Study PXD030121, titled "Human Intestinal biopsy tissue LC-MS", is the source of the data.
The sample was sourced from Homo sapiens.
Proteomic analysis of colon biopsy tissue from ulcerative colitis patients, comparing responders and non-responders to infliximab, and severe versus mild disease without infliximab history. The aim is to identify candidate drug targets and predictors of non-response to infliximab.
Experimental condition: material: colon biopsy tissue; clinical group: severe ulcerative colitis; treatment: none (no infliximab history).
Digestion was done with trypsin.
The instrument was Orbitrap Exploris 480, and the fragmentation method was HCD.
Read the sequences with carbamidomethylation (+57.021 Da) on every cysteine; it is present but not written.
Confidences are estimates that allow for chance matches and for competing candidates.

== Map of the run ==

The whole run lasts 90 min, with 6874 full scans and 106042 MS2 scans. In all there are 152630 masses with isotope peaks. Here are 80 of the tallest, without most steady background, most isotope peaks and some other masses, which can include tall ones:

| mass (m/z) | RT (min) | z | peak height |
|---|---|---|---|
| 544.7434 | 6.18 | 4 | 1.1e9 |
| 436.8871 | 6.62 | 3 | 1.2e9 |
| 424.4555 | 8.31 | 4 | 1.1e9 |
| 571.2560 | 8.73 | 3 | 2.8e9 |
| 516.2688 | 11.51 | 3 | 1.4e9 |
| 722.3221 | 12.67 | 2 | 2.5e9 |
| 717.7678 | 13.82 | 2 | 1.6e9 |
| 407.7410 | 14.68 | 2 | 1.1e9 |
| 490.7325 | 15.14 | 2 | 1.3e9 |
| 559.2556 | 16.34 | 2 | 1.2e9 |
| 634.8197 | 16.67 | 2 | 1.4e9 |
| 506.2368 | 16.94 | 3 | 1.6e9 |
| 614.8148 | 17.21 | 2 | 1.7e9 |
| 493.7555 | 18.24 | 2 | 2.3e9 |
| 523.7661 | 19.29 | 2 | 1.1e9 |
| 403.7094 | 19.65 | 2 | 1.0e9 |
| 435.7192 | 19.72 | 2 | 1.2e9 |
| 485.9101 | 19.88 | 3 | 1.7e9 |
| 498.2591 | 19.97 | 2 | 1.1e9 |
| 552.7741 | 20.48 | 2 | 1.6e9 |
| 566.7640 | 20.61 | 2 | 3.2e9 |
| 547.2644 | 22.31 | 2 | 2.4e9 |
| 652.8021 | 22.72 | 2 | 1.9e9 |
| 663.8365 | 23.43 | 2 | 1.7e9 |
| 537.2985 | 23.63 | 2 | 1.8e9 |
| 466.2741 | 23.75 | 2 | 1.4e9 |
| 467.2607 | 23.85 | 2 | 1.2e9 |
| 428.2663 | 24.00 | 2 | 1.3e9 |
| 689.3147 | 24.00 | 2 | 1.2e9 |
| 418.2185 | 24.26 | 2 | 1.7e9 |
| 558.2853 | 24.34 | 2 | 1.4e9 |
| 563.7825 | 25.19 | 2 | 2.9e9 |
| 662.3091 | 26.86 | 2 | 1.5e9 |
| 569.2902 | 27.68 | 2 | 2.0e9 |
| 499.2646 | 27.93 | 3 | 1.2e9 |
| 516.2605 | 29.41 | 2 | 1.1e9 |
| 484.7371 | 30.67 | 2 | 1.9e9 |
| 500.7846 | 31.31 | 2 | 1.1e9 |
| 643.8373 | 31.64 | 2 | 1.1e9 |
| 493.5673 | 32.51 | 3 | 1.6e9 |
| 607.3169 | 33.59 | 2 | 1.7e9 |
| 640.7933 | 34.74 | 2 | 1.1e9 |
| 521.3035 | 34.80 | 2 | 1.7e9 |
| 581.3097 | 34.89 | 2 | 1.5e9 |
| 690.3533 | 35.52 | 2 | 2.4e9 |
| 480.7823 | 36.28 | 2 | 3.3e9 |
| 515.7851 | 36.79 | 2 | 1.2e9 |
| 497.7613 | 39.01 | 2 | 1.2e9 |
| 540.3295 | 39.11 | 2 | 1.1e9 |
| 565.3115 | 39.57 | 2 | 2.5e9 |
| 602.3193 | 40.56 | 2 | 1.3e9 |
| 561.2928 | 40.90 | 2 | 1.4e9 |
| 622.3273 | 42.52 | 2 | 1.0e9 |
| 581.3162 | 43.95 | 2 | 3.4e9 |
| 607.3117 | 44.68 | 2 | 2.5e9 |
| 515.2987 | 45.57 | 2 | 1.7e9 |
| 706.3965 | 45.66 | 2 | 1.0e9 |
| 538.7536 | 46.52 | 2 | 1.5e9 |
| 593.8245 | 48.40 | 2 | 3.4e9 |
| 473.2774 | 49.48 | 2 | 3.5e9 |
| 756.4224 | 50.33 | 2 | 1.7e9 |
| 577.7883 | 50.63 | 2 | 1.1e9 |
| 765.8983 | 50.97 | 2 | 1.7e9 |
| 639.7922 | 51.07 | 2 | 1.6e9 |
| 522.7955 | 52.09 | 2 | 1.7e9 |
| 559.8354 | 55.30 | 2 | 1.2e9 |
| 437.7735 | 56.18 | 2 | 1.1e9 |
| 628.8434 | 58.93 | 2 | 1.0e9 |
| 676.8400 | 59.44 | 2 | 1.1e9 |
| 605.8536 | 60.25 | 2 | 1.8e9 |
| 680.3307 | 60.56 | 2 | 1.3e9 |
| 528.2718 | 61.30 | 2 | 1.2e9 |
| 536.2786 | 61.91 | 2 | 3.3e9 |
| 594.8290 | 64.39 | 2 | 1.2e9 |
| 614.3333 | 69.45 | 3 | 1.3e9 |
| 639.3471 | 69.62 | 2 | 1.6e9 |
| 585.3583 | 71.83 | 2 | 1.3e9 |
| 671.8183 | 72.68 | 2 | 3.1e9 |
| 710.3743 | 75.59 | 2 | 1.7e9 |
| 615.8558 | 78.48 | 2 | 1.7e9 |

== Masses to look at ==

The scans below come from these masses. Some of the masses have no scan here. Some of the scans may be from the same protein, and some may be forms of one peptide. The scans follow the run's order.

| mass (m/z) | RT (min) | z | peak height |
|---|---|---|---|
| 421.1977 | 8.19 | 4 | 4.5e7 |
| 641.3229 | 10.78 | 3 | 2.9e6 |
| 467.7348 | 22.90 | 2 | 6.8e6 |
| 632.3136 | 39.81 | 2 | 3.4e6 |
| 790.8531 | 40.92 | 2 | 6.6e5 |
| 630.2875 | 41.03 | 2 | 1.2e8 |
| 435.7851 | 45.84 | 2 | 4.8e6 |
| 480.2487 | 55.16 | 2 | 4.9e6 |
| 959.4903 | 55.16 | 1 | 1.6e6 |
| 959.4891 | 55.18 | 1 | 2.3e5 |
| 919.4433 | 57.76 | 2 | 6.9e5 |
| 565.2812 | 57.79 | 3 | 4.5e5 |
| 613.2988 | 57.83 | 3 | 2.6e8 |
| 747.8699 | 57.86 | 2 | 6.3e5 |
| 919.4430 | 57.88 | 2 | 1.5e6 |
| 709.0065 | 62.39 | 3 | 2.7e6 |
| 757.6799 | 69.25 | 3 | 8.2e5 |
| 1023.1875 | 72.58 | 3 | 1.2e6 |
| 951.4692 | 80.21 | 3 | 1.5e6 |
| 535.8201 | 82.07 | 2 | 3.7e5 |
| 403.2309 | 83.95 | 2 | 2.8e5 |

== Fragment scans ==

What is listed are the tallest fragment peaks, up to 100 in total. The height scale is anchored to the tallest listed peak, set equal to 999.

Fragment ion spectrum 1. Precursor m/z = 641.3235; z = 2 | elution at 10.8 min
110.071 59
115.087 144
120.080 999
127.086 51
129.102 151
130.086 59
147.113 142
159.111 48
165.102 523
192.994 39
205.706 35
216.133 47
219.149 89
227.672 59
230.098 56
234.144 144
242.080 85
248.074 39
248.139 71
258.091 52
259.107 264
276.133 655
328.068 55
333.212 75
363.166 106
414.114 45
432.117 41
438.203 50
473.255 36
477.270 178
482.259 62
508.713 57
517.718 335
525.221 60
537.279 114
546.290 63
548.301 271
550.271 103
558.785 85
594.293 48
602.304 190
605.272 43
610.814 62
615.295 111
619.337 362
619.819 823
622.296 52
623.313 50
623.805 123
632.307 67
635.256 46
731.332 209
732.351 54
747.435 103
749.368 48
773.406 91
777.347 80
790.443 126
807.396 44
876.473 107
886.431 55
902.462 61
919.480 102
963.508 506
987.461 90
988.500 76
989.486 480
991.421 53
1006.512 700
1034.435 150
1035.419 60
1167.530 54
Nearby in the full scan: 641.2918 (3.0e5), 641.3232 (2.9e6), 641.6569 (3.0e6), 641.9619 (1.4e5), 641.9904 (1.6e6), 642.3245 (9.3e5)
Fragment ions: 147.113 -> y1; 234.144 -> y2; 333.212 -> y3; 477.270 -> y5; 548.301 -> y6; 619.337 -> y7; 790.443 -> y8; 919.480 -> y9; 1006.512 -> y10; 276.133 -> b2; 363.166 -> b3; 129.102 -> y1-H2O; 130.086 -> y1-NH3; 216.133 -> y2-H2O; 773.406 -> y8-NH3; 902.462 -> y9-NH3; 988.500 -> y10-H2O; 989.486 -> y10-NH3; 558.785 -> y11-H2O++; 259.107 -> b2-NH3; 248.139 -> a2; 120.080 -> imm F
Potential peptides:
- FQSEK(+43.01)AAGSVSK - 90%
Source protein: Mitochondrial fission 1 protein (FIS1, Q9Y3D6)

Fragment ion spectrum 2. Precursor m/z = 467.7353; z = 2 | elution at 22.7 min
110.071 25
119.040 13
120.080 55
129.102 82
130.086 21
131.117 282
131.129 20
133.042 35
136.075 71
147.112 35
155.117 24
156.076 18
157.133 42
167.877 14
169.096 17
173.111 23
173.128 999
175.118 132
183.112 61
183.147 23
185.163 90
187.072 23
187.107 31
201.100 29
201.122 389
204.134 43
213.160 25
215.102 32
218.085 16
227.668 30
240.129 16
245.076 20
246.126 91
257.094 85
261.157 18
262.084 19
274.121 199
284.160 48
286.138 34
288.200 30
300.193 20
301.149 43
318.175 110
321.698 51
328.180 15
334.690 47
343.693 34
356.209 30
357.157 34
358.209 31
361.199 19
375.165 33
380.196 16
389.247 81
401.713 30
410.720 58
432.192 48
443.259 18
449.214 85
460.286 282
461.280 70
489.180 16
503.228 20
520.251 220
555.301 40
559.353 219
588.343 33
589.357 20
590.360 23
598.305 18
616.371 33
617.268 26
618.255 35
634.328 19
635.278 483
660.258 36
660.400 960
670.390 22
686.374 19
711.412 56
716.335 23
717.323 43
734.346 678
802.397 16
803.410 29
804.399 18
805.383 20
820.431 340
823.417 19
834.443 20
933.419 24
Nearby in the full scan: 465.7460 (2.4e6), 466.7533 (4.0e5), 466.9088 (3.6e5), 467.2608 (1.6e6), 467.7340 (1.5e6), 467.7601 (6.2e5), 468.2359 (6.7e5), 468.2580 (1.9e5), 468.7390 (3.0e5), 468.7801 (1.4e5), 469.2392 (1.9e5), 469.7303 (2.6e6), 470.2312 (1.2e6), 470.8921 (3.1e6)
Fragment ions: 147.112 -> y1; 261.157 -> y2; 520.251 -> y4; 635.278 -> y5; 734.346 -> y6; 201.122 -> b2; 300.193 -> b3; 129.102 -> y1-H2O; 130.086 -> y1-NH3; 503.228 -> y4-NH3; 617.268 -> y5-H2O; 618.255 -> y5-NH3; 716.335 -> y6-H2O; 717.323 -> y6-NH3; 183.112 -> b2-H2O; 173.128 -> a2; 133.042 -> imm C(cam)
Potential peptides:
- LSVDCVNK - 98%
Source protein: Synaptoporin (SYNPR, Q8TBG9)
Likely interfering peptide: LCTVATLR (2+), giving 175.118 -> y1; 274.121 -> b2; 288.200 -> y2; 375.165 -> b3; 389.247 -> y3; 460.286 -> y4; 559.353 -> y5; 660.400 -> y6; 820.431 -> y7

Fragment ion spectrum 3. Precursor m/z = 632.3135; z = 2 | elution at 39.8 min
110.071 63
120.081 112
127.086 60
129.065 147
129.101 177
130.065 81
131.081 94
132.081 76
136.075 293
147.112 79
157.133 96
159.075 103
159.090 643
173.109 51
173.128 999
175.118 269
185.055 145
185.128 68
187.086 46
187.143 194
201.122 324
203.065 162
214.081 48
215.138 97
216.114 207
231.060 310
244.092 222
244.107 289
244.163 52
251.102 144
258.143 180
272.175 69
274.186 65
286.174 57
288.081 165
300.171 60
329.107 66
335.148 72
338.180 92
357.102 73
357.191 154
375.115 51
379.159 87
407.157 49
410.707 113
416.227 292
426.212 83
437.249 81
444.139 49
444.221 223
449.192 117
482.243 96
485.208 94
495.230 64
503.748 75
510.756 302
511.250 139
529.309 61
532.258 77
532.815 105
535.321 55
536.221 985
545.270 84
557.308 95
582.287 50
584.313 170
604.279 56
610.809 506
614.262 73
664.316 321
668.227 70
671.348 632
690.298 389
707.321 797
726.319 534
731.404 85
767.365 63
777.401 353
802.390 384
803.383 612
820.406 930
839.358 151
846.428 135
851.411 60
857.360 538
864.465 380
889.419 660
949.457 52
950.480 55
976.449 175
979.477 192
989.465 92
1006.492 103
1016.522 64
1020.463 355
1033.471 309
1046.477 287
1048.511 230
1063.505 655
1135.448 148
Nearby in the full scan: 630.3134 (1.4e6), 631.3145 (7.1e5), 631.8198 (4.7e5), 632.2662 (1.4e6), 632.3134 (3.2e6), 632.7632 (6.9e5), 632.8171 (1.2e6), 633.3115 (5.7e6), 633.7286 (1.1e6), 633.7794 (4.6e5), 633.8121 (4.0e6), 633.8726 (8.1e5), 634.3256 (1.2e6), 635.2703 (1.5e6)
Fragment ions: 175.118 -> y1; 335.148 -> y2; 449.192 -> y3; 536.221 -> y4; 707.321 -> y5; 820.406 -> y6; 410.707 -> y6++; 1006.492 -> y7; 503.748 -> y7++; 1063.505 -> y8; 532.258 -> y8++; 201.122 -> b2; 258.143 -> b3; 444.221 -> b4; 557.308 -> b5; 690.298 -> y5-NH3; 802.390 -> y6-H2O; 803.383 -> y6-NH3; 989.465 -> y7-NH3; 495.230 -> y7-NH3++; 1046.477 -> y8-NH3; 426.212 -> b4-H2O; 173.128 -> a2; 416.227 -> a4; 529.309 -> a5; 216.114 -> int GW-CO; 244.107 -> int GW; 272.175 -> int WL-CO; 300.171 -> int WL; 357.191 -> int LGW; 159.090 -> imm W
Potential peptides:
- SLGWLK(+43.01)SNCR - 90%
Source protein: Galectin-3-binding protein (LGALS3BP, Q08380)

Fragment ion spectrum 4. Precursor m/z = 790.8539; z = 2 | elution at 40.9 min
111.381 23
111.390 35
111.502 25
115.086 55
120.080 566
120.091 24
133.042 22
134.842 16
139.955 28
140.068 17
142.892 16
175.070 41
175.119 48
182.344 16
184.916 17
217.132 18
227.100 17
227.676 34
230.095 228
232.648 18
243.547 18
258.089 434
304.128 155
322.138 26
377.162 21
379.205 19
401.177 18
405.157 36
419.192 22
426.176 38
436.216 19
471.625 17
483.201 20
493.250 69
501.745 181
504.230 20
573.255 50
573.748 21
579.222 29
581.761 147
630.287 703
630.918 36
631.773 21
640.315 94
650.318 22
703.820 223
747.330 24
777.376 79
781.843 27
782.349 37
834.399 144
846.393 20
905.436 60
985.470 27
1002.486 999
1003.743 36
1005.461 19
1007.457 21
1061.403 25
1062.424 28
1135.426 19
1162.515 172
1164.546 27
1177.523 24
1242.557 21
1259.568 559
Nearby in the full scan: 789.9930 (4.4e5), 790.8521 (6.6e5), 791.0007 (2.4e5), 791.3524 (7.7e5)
Fragment ions: 175.119 -> y1; 379.205 -> y3; 493.250 -> y4; 640.315 -> y5; 777.376 -> y6; 834.399 -> y7; 905.436 -> y8; 1002.486 -> y9; 501.745 -> y9++; 1162.515 -> y10; 581.761 -> y10++; 1259.568 -> y11; 630.287 -> y11++; 703.820 -> y12++; 747.330 -> y13++; 175.070 -> b2; 322.138 -> b3; 419.192 -> b4; 579.222 -> b5; 985.470 -> y9-NH3; 573.255 -> y10-NH3++; 1242.557 -> y11-NH3; 304.128 -> b3-H2O; 401.177 -> b4-H2O; 781.843 -> parent-H2O++; 782.349 -> parent-NH3++; 230.095 -> int PC-CO; 258.089 -> int PC; 405.157 -> int FPC; 426.176 -> int PCPA; 483.201 -> int PCPAG; 120.080 -> imm F; 133.042 -> imm C(cam)
Potential peptides:
- SSFPCPAGHFNGFR - 99%
Source protein: Galectin-3-binding protein (LGALS3BP, Q08380)

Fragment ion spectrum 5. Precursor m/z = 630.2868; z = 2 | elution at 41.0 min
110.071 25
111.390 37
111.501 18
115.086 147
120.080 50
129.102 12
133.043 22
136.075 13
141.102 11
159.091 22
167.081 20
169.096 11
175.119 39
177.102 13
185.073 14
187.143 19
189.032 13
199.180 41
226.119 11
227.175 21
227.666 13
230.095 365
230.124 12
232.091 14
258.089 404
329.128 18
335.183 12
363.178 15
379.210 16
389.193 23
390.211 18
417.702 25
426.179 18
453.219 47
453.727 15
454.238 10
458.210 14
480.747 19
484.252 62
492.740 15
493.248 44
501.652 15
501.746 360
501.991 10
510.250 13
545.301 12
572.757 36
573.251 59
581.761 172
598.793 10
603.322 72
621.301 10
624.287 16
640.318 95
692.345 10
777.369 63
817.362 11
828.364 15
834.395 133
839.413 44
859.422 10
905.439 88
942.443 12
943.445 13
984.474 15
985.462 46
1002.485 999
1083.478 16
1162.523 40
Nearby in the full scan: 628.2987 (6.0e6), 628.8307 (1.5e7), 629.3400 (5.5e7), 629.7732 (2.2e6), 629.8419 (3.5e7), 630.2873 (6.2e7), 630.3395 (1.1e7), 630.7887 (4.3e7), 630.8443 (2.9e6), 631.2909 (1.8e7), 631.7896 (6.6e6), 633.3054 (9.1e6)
Against scan 4, this peptide measures about 321.13 Da lighter. Shared peaks include scan 4's y5, y6, y7, y8, y9, y9++, y10 and y10++. Moved by the same mass: that scan's b5 to 258.089 (b2 here).
Fragment ions: 175.119 -> y1; 379.210 -> y3; 493.248 -> y4; 640.318 -> y5; 777.369 -> y6; 389.193 -> y6++; 834.395 -> y7; 417.702 -> y7++; 905.439 -> y8; 453.219 -> y8++; 1002.485 -> y9; 501.746 -> y9++; 1162.523 -> y10; 581.761 -> y10++; 258.089 -> b2; 426.179 -> b4; 817.362 -> y7-NH3; 985.462 -> y9-NH3; 573.251 -> y10-NH3++; 230.095 -> a2; 141.102 -> int PA-CO; 169.096 -> int PA; 226.119 -> int PAG; 329.128 -> int CPA; 363.178 -> int PAGH; 624.287 -> int PAGHFN; 110.071 -> imm H; 120.080 -> imm F; 133.043 -> imm C(cam)
Potential peptides:
- PCPAGHFNGFR - 99%
Source protein: Galectin-3-binding protein (LGALS3BP, Q08380)

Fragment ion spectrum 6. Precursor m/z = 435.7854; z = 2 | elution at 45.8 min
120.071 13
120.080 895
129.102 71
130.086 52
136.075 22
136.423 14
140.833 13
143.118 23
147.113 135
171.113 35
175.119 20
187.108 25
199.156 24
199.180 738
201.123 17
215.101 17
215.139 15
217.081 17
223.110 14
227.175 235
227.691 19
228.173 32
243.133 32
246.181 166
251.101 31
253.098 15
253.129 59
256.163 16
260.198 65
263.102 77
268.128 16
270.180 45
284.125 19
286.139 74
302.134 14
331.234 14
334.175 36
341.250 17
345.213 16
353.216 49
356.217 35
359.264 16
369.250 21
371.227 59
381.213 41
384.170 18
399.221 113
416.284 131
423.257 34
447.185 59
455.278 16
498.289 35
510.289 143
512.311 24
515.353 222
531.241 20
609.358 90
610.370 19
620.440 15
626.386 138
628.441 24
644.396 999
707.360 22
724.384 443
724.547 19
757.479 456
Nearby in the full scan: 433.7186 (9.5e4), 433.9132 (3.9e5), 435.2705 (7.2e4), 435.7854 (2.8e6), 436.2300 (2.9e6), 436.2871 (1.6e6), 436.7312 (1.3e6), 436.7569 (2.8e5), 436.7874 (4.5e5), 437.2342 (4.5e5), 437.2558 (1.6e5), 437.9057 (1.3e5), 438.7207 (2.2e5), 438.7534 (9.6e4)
Fragment ions: 147.113 -> y1; 246.181 -> y2; 359.264 -> y3; 416.284 -> y4; 515.353 -> y5; 644.396 -> y6; 757.479 -> y7; 227.175 -> b2; 356.217 -> b3; 512.311 -> b5; 129.102 -> y1-H2O; 130.086 -> y1-NH3; 626.386 -> y6-H2O; 199.180 -> a2; 143.118 -> int GI-CO; 171.113 -> int GI; 215.139 -> int LE-CO; 243.133 -> int LE; 268.128 -> int EVG-H2O; 270.180 -> int VGI; 286.139 -> int EVG; 369.250 -> int VGIV; 399.221 -> int LEVG
Potential peptides:
- LLEVGIVK - 99%
Source protein: Eukaryotic translation initiation factor 1b (EIF1B, O60739)

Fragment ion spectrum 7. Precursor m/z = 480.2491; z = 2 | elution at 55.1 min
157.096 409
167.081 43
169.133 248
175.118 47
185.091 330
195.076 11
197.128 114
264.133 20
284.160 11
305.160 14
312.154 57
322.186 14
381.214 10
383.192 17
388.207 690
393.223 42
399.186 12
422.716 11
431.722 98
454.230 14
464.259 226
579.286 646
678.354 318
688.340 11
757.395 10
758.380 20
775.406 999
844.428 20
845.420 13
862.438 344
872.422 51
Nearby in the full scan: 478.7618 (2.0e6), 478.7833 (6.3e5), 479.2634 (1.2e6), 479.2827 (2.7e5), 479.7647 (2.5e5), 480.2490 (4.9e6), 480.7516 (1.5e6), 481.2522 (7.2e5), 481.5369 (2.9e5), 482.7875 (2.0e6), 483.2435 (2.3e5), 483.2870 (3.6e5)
Fragment ions: 175.118 -> y1; 322.186 -> y2; 393.223 -> y3; 464.259 -> y4; 579.286 -> y5; 678.354 -> y6; 775.406 -> y7; 388.207 -> y7++; 862.438 -> y8; 431.722 -> y8++; 185.091 -> b2; 381.214 -> b4; 305.160 -> y2-NH3; 757.395 -> y7-H2O; 758.380 -> y7-NH3; 844.428 -> y8-H2O; 422.716 -> y8-H2O++; 167.081 -> b2-H2O; 264.133 -> b3-H2O; 157.096 -> a2; 169.133 -> int PV-CO; 197.128 -> int PV; 284.160 -> int SPV; 312.154 -> int PVD; 383.192 -> int PVDA; 399.186 -> int SPVD; 454.230 -> int PVDAA
Potential peptides:
- PSPVDAAFR - 99%
Source protein: Hemopexin (HPX, P02790)

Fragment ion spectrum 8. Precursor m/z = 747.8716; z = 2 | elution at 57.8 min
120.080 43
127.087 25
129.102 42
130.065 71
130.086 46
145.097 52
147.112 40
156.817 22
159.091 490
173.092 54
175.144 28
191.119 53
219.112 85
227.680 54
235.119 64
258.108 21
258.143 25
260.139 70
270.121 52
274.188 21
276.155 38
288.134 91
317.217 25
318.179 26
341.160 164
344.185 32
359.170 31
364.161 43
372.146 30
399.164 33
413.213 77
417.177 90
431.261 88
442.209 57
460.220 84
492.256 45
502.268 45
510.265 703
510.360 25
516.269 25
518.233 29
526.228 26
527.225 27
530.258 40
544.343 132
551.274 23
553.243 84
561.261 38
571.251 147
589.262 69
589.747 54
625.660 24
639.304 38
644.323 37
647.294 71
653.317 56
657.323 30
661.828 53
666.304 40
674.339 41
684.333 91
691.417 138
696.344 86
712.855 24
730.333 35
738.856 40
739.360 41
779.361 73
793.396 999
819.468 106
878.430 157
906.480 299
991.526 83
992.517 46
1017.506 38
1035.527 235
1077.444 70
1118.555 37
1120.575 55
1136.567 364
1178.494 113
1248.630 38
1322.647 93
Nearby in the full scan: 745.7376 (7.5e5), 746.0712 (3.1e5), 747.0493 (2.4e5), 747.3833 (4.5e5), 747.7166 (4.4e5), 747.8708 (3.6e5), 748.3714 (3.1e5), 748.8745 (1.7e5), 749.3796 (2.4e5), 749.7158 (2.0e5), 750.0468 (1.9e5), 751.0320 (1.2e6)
Fragment ions: 147.112 -> y1; 276.155 -> y2; 413.213 -> y3; 510.265 -> y4; 696.344 -> y5; 793.396 -> y6; 906.480 -> y7; 1035.527 -> y8; 1136.567 -> y9; 1322.647 -> y10; 661.828 -> y10++; 173.092 -> b2; 359.170 -> b3; 460.220 -> b4; 589.262 -> b5; 129.102 -> y1-H2O; 130.086 -> y1-NH3; 258.143 -> y2-H2O; 492.256 -> y4-H2O; 1017.506 -> y8-H2O; 1118.555 -> y9-H2O; 653.317 -> y10-NH3++; 341.160 -> b3-H2O; 442.209 -> b4-H2O; 571.251 -> b5-H2O; 684.333 -> b6-H2O; 145.097 -> a2; 561.261 -> a5; 739.360 -> parent-NH3++; 235.119 -> int PH; 260.139 -> int TW-CO; 270.121 -> int TW-H2O; 288.134 -> int TW; 364.161 -> int PHE; 399.164 -> int WTE-H2O; 417.177 -> int WTE; 530.258 -> int WTEL; 647.294 -> int PWPHE; 159.091 -> imm W
Potential peptides:
- ATWTELPWPHEK - 99%
Source protein: Hemopexin (HPX, P02790)

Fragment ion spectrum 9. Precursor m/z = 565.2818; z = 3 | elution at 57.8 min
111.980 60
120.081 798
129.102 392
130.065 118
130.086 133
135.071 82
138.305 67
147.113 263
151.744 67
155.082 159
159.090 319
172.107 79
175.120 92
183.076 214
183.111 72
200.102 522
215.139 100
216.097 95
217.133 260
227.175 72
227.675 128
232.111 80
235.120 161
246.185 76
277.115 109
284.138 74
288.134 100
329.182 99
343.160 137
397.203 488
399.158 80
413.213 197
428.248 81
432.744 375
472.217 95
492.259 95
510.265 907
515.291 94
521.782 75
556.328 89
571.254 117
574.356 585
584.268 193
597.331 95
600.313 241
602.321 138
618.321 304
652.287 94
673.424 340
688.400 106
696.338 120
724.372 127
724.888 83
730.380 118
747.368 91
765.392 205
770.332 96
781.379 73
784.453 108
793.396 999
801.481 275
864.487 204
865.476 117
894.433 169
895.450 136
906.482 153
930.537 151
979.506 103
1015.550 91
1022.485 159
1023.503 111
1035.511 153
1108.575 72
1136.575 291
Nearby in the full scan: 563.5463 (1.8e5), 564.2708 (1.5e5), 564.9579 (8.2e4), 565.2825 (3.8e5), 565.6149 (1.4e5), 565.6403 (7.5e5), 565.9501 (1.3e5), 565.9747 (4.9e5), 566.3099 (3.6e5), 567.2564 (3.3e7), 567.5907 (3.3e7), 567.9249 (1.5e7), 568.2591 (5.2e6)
Compared with scan 8, the neutral mass is about 199.09 Da heavier. Recurring here: that scan's y1, y3, y4, y5, y6, y7 and y9.
Fragment ions: 147.113 -> y1; 413.213 -> y3; 510.265 -> y4; 696.338 -> y5; 793.396 -> y6; 397.203 -> y6++; 906.482 -> y7; 1136.575 -> y9; 200.102 -> b2; 129.102 -> y1-H2O; 130.086 -> y1-NH3; 492.259 -> y4-H2O; 183.076 -> b2-NH3; 172.107 -> a2; 159.090 -> imm W
Potential peptides:
- AQATWTELPWPHEK - 99%
Source protein: Hemopexin (HPX, P02790)

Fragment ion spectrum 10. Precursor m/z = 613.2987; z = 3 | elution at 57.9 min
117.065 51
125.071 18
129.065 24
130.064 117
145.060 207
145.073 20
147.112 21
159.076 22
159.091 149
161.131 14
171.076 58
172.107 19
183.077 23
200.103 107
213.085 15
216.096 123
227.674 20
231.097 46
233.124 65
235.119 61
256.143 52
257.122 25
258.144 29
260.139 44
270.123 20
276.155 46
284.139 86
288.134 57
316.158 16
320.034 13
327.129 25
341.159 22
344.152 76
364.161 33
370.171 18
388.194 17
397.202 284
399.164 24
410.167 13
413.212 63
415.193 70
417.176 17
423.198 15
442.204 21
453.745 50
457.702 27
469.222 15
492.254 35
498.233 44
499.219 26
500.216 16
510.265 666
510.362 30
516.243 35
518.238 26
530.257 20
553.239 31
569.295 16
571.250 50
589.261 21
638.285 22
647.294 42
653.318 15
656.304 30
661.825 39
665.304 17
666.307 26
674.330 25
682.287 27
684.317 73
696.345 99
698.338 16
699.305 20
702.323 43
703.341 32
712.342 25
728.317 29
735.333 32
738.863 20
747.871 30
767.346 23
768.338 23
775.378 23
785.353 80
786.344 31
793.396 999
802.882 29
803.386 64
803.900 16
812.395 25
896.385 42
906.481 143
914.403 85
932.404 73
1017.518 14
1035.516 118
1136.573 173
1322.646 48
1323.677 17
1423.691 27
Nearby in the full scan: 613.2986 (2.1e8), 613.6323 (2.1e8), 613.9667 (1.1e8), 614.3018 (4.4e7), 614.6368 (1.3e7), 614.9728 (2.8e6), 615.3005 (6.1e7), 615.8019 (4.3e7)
Compared with scan 9, this peptide measures about 144.05 Da heavier. Shared peaks include scan 9's y1, y3, y4, y5, y6, y6++, y7 and y9. Shifted by that mass: that scan's b2 to 344.152 (b4 here).
Fragment ions: 147.112 -> y1; 276.155 -> y2; 413.212 -> y3; 510.265 -> y4; 696.345 -> y5; 793.396 -> y6; 397.202 -> y6++; 906.481 -> y7; 453.745 -> y7++; 1035.516 -> y8; 1136.573 -> y9; 1322.646 -> y10; 661.825 -> y10++; 1423.691 -> y11; 712.342 -> y11++; 747.871 -> y12++; 145.060 -> b2; 216.096 -> b3; 344.152 -> b4; 415.193 -> b5; 516.243 -> b6; 702.323 -> b7; 932.404 -> b9; 258.144 -> y2-H2O; 492.254 -> y4-H2O; 775.378 -> y6-H2O; 388.194 -> y6-H2O++; 1017.518 -> y8-H2O; 653.318 -> y10-NH3++; 703.341 -> y11-H2O++; 738.863 -> y12-H2O++; 802.882 -> y13-H2O++; 803.386 -> y13-NH3++; 327.129 -> b4-NH3; 498.233 -> b6-H2O; 499.219 -> b6-NH3; 684.317 -> b7-H2O; 785.353 -> b8-H2O; 786.344 -> b8-NH3; 914.403 -> b9-H2O; 117.065 -> a2; 316.158 -> a4; 129.065 -> int GA; 172.107 -> int AQ-CO; 200.103 -> int AQ; 213.085 -> int TE-H2O; 231.097 -> int TE; 235.119 -> int PH; 256.143 -> int PW-CO; 257.122 -> int GAQ; 260.139 -> int TW-CO; 270.123 -> int TW-H2O; 284.139 -> int PW; 288.134 -> int TW; 364.161 -> int PHE; 399.164 -> int WTE-H2O; 417.176 -> int WTE; 530.257 -> int WTEL; 647.294 -> int PWPHE; 159.091 -> imm W
Potential peptides:
- SGAQATWTELPWPHEK - 99%
Source protein: Hemopexin (HPX, P02790)

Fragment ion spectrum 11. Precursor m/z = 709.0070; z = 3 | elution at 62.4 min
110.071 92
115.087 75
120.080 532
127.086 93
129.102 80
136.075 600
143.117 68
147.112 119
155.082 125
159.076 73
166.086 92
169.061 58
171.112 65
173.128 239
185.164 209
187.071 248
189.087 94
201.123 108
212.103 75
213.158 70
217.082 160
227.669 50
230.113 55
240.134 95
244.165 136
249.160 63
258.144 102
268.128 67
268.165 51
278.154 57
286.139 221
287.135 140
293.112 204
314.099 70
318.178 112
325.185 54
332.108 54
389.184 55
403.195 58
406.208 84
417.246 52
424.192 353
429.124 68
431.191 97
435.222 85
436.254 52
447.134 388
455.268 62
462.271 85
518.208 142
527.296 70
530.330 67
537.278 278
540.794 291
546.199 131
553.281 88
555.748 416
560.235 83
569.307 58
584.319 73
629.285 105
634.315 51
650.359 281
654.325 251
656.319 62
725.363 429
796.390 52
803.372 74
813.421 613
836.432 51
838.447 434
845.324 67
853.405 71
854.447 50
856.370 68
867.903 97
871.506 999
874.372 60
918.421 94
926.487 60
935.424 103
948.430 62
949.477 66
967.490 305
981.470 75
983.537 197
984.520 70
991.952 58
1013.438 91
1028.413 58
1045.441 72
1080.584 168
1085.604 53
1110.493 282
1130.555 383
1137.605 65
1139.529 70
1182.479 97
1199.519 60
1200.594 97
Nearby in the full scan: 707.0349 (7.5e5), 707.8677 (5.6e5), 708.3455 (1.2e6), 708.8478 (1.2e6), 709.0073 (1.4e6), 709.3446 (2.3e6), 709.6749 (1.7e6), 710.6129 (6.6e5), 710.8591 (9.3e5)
Fragment ions: 230.113 -> y2; 287.135 -> y3; 424.192 -> y4; 537.278 -> y5; 650.359 -> y6; 813.421 -> y7; 983.537 -> y9; 1080.584 -> y10; 540.794 -> y10++; 1137.605 -> y11; 569.307 -> y11++; 201.123 -> b2; 258.144 -> b3; 874.372 -> b9; 1045.441 -> b11; 1199.519 -> b13; 212.103 -> y2-H2O; 796.390 -> y7-NH3; 240.134 -> b3-H2O; 856.370 -> b9-H2O; 1028.413 -> b11-NH3; 1182.479 -> b13-NH3; 173.128 -> a2; 268.165 -> int LGP; 325.185 -> int GPGL; 527.296 -> int YLIH; 546.199 -> int PNSCS; 110.071 -> imm H; 136.075 -> imm Y
Potential peptides:
- SLGPNSCSANGPGLYLIHGPN - 99%
Source protein: Hemopexin (HPX, P02790)

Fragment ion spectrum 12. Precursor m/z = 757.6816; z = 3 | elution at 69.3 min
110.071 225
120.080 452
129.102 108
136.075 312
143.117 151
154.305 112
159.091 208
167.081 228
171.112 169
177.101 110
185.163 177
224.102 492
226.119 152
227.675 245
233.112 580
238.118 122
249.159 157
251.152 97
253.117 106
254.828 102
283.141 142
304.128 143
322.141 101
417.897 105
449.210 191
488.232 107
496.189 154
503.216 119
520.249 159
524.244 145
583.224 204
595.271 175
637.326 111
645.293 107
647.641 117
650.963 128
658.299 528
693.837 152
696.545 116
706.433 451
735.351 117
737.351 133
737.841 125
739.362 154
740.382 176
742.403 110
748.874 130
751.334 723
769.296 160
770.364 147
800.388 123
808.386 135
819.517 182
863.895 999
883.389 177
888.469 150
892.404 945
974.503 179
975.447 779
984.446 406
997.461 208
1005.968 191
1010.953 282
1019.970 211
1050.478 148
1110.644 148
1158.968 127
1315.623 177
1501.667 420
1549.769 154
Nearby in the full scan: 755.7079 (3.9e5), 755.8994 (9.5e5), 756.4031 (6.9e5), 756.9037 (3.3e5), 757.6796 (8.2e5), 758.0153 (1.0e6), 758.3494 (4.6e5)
Fragment ions: 233.112 -> y2; 488.232 -> y5; 770.364 -> y8; 496.189 -> b4; 583.224 -> b5; 769.296 -> b6; 1050.478 -> b9; 658.299 -> b11++; 1501.667 -> b12; 751.334 -> b12++; 863.895 -> b14++; 892.404 -> b15++; 984.446 -> b17++; 1019.970 -> b18++; 975.447 -> b17-H2O++; 1010.953 -> b18-H2O++; 143.117 -> int AV-CO; 171.112 -> int AV; 226.119 -> int PQ; 283.141 -> int PQG; 110.071 -> imm H; 159.091 -> imm W
Potential peptides:
- DGWHSWPIAHQWPQGPSAVD - 99%
Source protein: Hemopexin (HPX, P02790)

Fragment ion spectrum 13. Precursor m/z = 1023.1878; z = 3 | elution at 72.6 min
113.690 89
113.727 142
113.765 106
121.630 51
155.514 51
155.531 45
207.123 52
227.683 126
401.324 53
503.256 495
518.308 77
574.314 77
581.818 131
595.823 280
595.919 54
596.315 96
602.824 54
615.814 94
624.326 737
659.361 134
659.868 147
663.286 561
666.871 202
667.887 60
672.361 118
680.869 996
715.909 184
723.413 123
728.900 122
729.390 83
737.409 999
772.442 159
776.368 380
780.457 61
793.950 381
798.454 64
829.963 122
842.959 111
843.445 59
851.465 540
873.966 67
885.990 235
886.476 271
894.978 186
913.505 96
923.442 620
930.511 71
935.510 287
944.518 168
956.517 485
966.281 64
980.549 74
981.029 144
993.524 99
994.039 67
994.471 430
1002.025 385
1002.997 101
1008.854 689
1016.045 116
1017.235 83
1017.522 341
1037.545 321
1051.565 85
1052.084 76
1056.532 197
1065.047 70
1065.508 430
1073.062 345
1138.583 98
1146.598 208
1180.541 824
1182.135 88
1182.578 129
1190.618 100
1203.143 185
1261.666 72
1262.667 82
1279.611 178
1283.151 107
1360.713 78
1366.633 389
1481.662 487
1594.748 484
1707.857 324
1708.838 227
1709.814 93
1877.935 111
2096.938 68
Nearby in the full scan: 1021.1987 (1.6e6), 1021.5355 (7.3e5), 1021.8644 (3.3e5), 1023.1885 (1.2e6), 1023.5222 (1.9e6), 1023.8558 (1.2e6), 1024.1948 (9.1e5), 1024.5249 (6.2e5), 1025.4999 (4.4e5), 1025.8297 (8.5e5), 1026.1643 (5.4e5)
Fragment ions: 503.256 -> y5; 663.286 -> y6; 776.368 -> y7; 923.442 -> y8; 994.471 -> y9; 1065.508 -> y10; 1180.541 -> y11; 1279.611 -> y12; 1366.633 -> y13; 1481.662 -> y14; 1594.748 -> y15; 1707.857 -> y16; 1877.935 -> y18; 1056.532 -> y20++; 798.454 -> b6; 956.517 -> b8; 1190.618 -> b10; 595.823 -> b10++; 624.326 -> b11++; 1360.713 -> b12; 680.869 -> b12++; 737.409 -> b13++; 793.950 -> b14++; 851.465 -> b15++; 894.978 -> b16++; 944.518 -> b17++; 1002.025 -> b18++; 1037.545 -> b19++; 1073.062 -> b20++; 1146.598 -> b21++; 1203.143 -> b22++; 1283.151 -> b23++; 615.814 -> b11-NH3++; 672.361 -> b12-NH3++; 728.900 -> b13-NH3++; 842.959 -> b15-NH3++; 885.990 -> b16-H2O++; 886.476 -> b16-NH3++; 935.510 -> b17-H2O++; 993.524 -> b18-NH3++; 1017.522 -> parent-NH3+++; 518.308 -> int PHGII
Potential peptides:
- RLEK(+43.01)EVGTPHGIILDSVDAAFICPGSSR - 80%
- other - 20%
Source protein: Hemopexin (HPX, P02790), if the peptide is right

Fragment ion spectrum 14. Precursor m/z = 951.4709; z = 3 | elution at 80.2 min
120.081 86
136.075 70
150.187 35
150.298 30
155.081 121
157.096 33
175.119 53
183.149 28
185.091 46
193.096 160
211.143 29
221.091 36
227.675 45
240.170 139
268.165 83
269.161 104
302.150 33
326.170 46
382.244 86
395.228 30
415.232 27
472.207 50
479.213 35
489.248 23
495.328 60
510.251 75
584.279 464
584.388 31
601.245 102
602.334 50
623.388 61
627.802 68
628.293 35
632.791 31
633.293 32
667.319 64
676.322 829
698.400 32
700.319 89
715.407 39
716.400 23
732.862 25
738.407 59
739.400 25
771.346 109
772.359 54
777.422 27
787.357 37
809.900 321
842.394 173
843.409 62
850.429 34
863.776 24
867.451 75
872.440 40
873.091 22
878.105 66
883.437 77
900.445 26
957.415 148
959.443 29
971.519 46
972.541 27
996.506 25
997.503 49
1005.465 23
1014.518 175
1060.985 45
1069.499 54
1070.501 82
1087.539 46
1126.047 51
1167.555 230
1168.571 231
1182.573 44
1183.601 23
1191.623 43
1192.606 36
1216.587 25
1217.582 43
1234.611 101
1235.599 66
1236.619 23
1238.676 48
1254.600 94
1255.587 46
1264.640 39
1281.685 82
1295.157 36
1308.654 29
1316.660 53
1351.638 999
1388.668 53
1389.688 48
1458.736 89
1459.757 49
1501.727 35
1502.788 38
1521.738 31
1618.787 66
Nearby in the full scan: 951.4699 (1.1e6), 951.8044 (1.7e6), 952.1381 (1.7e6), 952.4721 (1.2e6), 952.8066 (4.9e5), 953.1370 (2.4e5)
Fragment ions: 175.119 -> y1; 472.207 -> y3; 601.245 -> y4; 700.319 -> y5; 771.346 -> y6; 842.394 -> y7; 957.415 -> y8; 479.213 -> y8++; 1070.501 -> y9; 1167.555 -> y10; 584.279 -> y10++; 1254.600 -> y11; 627.802 -> y11++; 1351.638 -> y12; 676.322 -> y12++; 732.862 -> y13++; 1521.738 -> y14; 1618.787 -> y15; 809.900 -> y15++; 883.437 -> y16++; 1005.465 -> y18++; 1069.499 -> y19++; 1126.047 -> y20++; 1182.573 -> y21++; 1316.660 -> y23++; 878.105 -> y23+++; 221.091 -> b2; 489.248 -> b4; 602.334 -> b5; 715.407 -> b6; 1087.539 -> b9; 1234.611 -> b10; 1388.668 -> b12; 667.319 -> y12-H2O++; 1060.985 -> y19-NH3++; 1389.688 -> y24-NH3++; 1216.587 -> b10-H2O; 1217.582 -> b10-NH3; 997.503 -> b18-NH3++; 193.096 -> a2; 155.081 -> int PG; 157.096 -> int PS-CO; 183.149 -> int IP-CO; 185.091 -> int PS; 211.143 -> int IP; 268.165 -> int PGI; 269.161 -> int PK(+43.01); 302.150 -> int FPG; 326.170 -> int PLD; 382.244 -> int PK(+43.01)L; 395.228 -> int IPSP; 415.232 -> int FPGI; 495.328 -> int PK(+43.01)LL; 510.251 -> int PSPLD; 623.388 -> int PK(+43.01)LLQ; 738.407 -> int PK(+43.01)LLQD; 120.081 -> imm F; 136.075 -> imm Y
Potential peptides:
- GYPK(+43.01)LLQDEFPGIPSPLDAAVECHR - 85%
- other - 15%
Source protein: Hemopexin (HPX, P02790)

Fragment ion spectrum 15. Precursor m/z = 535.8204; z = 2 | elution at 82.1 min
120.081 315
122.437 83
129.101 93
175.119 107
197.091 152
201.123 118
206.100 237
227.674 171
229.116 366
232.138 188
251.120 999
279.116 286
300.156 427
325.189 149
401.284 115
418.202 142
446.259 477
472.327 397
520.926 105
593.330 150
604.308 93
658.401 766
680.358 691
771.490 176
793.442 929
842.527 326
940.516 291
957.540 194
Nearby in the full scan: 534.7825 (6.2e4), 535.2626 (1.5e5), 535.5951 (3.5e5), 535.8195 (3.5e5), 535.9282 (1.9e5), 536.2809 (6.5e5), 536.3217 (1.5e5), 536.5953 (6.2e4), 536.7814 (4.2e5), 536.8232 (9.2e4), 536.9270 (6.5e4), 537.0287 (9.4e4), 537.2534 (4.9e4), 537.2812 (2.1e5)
Fragment ions: 175.119 -> y1; 401.284 -> y3; 472.327 -> y4; 658.401 -> y5; 771.490 -> y6; 842.527 -> y7; 957.540 -> y8; 229.116 -> b2; 300.156 -> b3; 940.516 -> y8-NH3; 201.123 -> a2
Potential peptides:
- LDALWALLR - 99%
Source protein: Isoform 4 of Anthrax toxin receptor 2 (ANTXR2, P58335-4) (or a close relative)
Likely interfering peptide: MFLSFPTTK (2+), giving 279.116 -> b2; 446.259 -> y4; 593.330 -> y5; 680.358 -> y6; 793.442 -> y7

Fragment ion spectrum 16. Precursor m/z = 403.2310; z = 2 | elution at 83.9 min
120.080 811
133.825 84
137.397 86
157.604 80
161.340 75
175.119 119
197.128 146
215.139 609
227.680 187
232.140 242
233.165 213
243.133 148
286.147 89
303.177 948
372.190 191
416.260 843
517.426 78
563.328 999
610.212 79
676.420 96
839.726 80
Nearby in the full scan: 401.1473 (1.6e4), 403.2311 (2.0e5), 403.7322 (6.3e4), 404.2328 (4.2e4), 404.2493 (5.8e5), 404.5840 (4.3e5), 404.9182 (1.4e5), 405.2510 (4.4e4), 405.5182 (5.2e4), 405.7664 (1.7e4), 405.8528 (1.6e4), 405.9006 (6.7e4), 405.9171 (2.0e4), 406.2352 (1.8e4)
Fragment ions: 175.119 -> y1; 232.140 -> y2; 303.177 -> y3; 416.260 -> y4; 563.328 -> y5; 243.133 -> b2; 286.147 -> y3-NH3; 372.190 -> b3-H2O; 215.139 -> a2; 120.080 -> imm F
Potential peptides:
- ELFLAGR - 99%
Source protein: L-xylulose reductase (DCXR, Q7Z4W1)

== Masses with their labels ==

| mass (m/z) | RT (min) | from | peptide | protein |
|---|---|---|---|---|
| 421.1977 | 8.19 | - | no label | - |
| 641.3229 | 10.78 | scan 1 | FQSEK(+43.01)AAGSVSK | FIS1 |
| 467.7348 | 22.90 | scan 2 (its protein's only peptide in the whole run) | LSVDCVNK | SYNPR (rests on one peptide) |
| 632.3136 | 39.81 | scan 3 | SLGWLK(+43.01)SNCR | LGALS3BP |
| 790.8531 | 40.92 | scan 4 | SSFPCPAGHFNGFR | LGALS3BP |
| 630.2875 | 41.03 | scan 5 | PCPAGHFNGFR | LGALS3BP |
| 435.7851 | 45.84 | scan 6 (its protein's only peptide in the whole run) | LLEVGIVK | EIF1B (rests on one peptide) |
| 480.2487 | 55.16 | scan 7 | PSPVDAAFR | HPX |
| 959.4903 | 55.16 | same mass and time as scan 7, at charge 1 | PSPVDAAFR | HPX |
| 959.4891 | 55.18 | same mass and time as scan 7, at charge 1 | PSPVDAAFR | HPX |
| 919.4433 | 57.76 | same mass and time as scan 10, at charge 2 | SGAQATWTELPWPHEK | HPX |
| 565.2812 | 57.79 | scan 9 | AQATWTELPWPHEK | HPX |
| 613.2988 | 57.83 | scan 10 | SGAQATWTELPWPHEK | HPX |
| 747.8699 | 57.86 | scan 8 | ATWTELPWPHEK | HPX |
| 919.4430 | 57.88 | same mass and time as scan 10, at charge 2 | SGAQATWTELPWPHEK | HPX |
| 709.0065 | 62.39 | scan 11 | SLGPNSCSANGPGLYLIHGPN | HPX |
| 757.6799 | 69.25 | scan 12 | DGWHSWPIAHQWPQGPSAVD | HPX |
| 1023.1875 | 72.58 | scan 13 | RLEK(+43.01)EVGTPHGIILDSVDAAFICPGSSR (uncertain) | HPX, if the peptide is right |
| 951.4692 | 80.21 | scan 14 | GYPK(+43.01)LLQDEFPGIPSPLDAAVECHR | HPX |
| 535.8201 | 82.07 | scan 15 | LDALWALLR | ANTXR2 (or a close relative) |
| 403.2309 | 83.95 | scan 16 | ELFLAGR | DCXR |

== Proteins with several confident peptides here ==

- Scans 3, 4 and 5: 3 peptides of Galectin-3-binding protein (LGALS3BP, Q08380). These scans cover residues 105-114 and 557-570 of its 585 residues.
- Scans 7, 8, 9, 10, 11, 12 and 14: 7 peptides of Hemopexin (HPX, P02790). These scans cover residues 94-102, 127-151, 290-309, 387-402 and 412-432 of its 462 residues. Scan 13 may belong here too.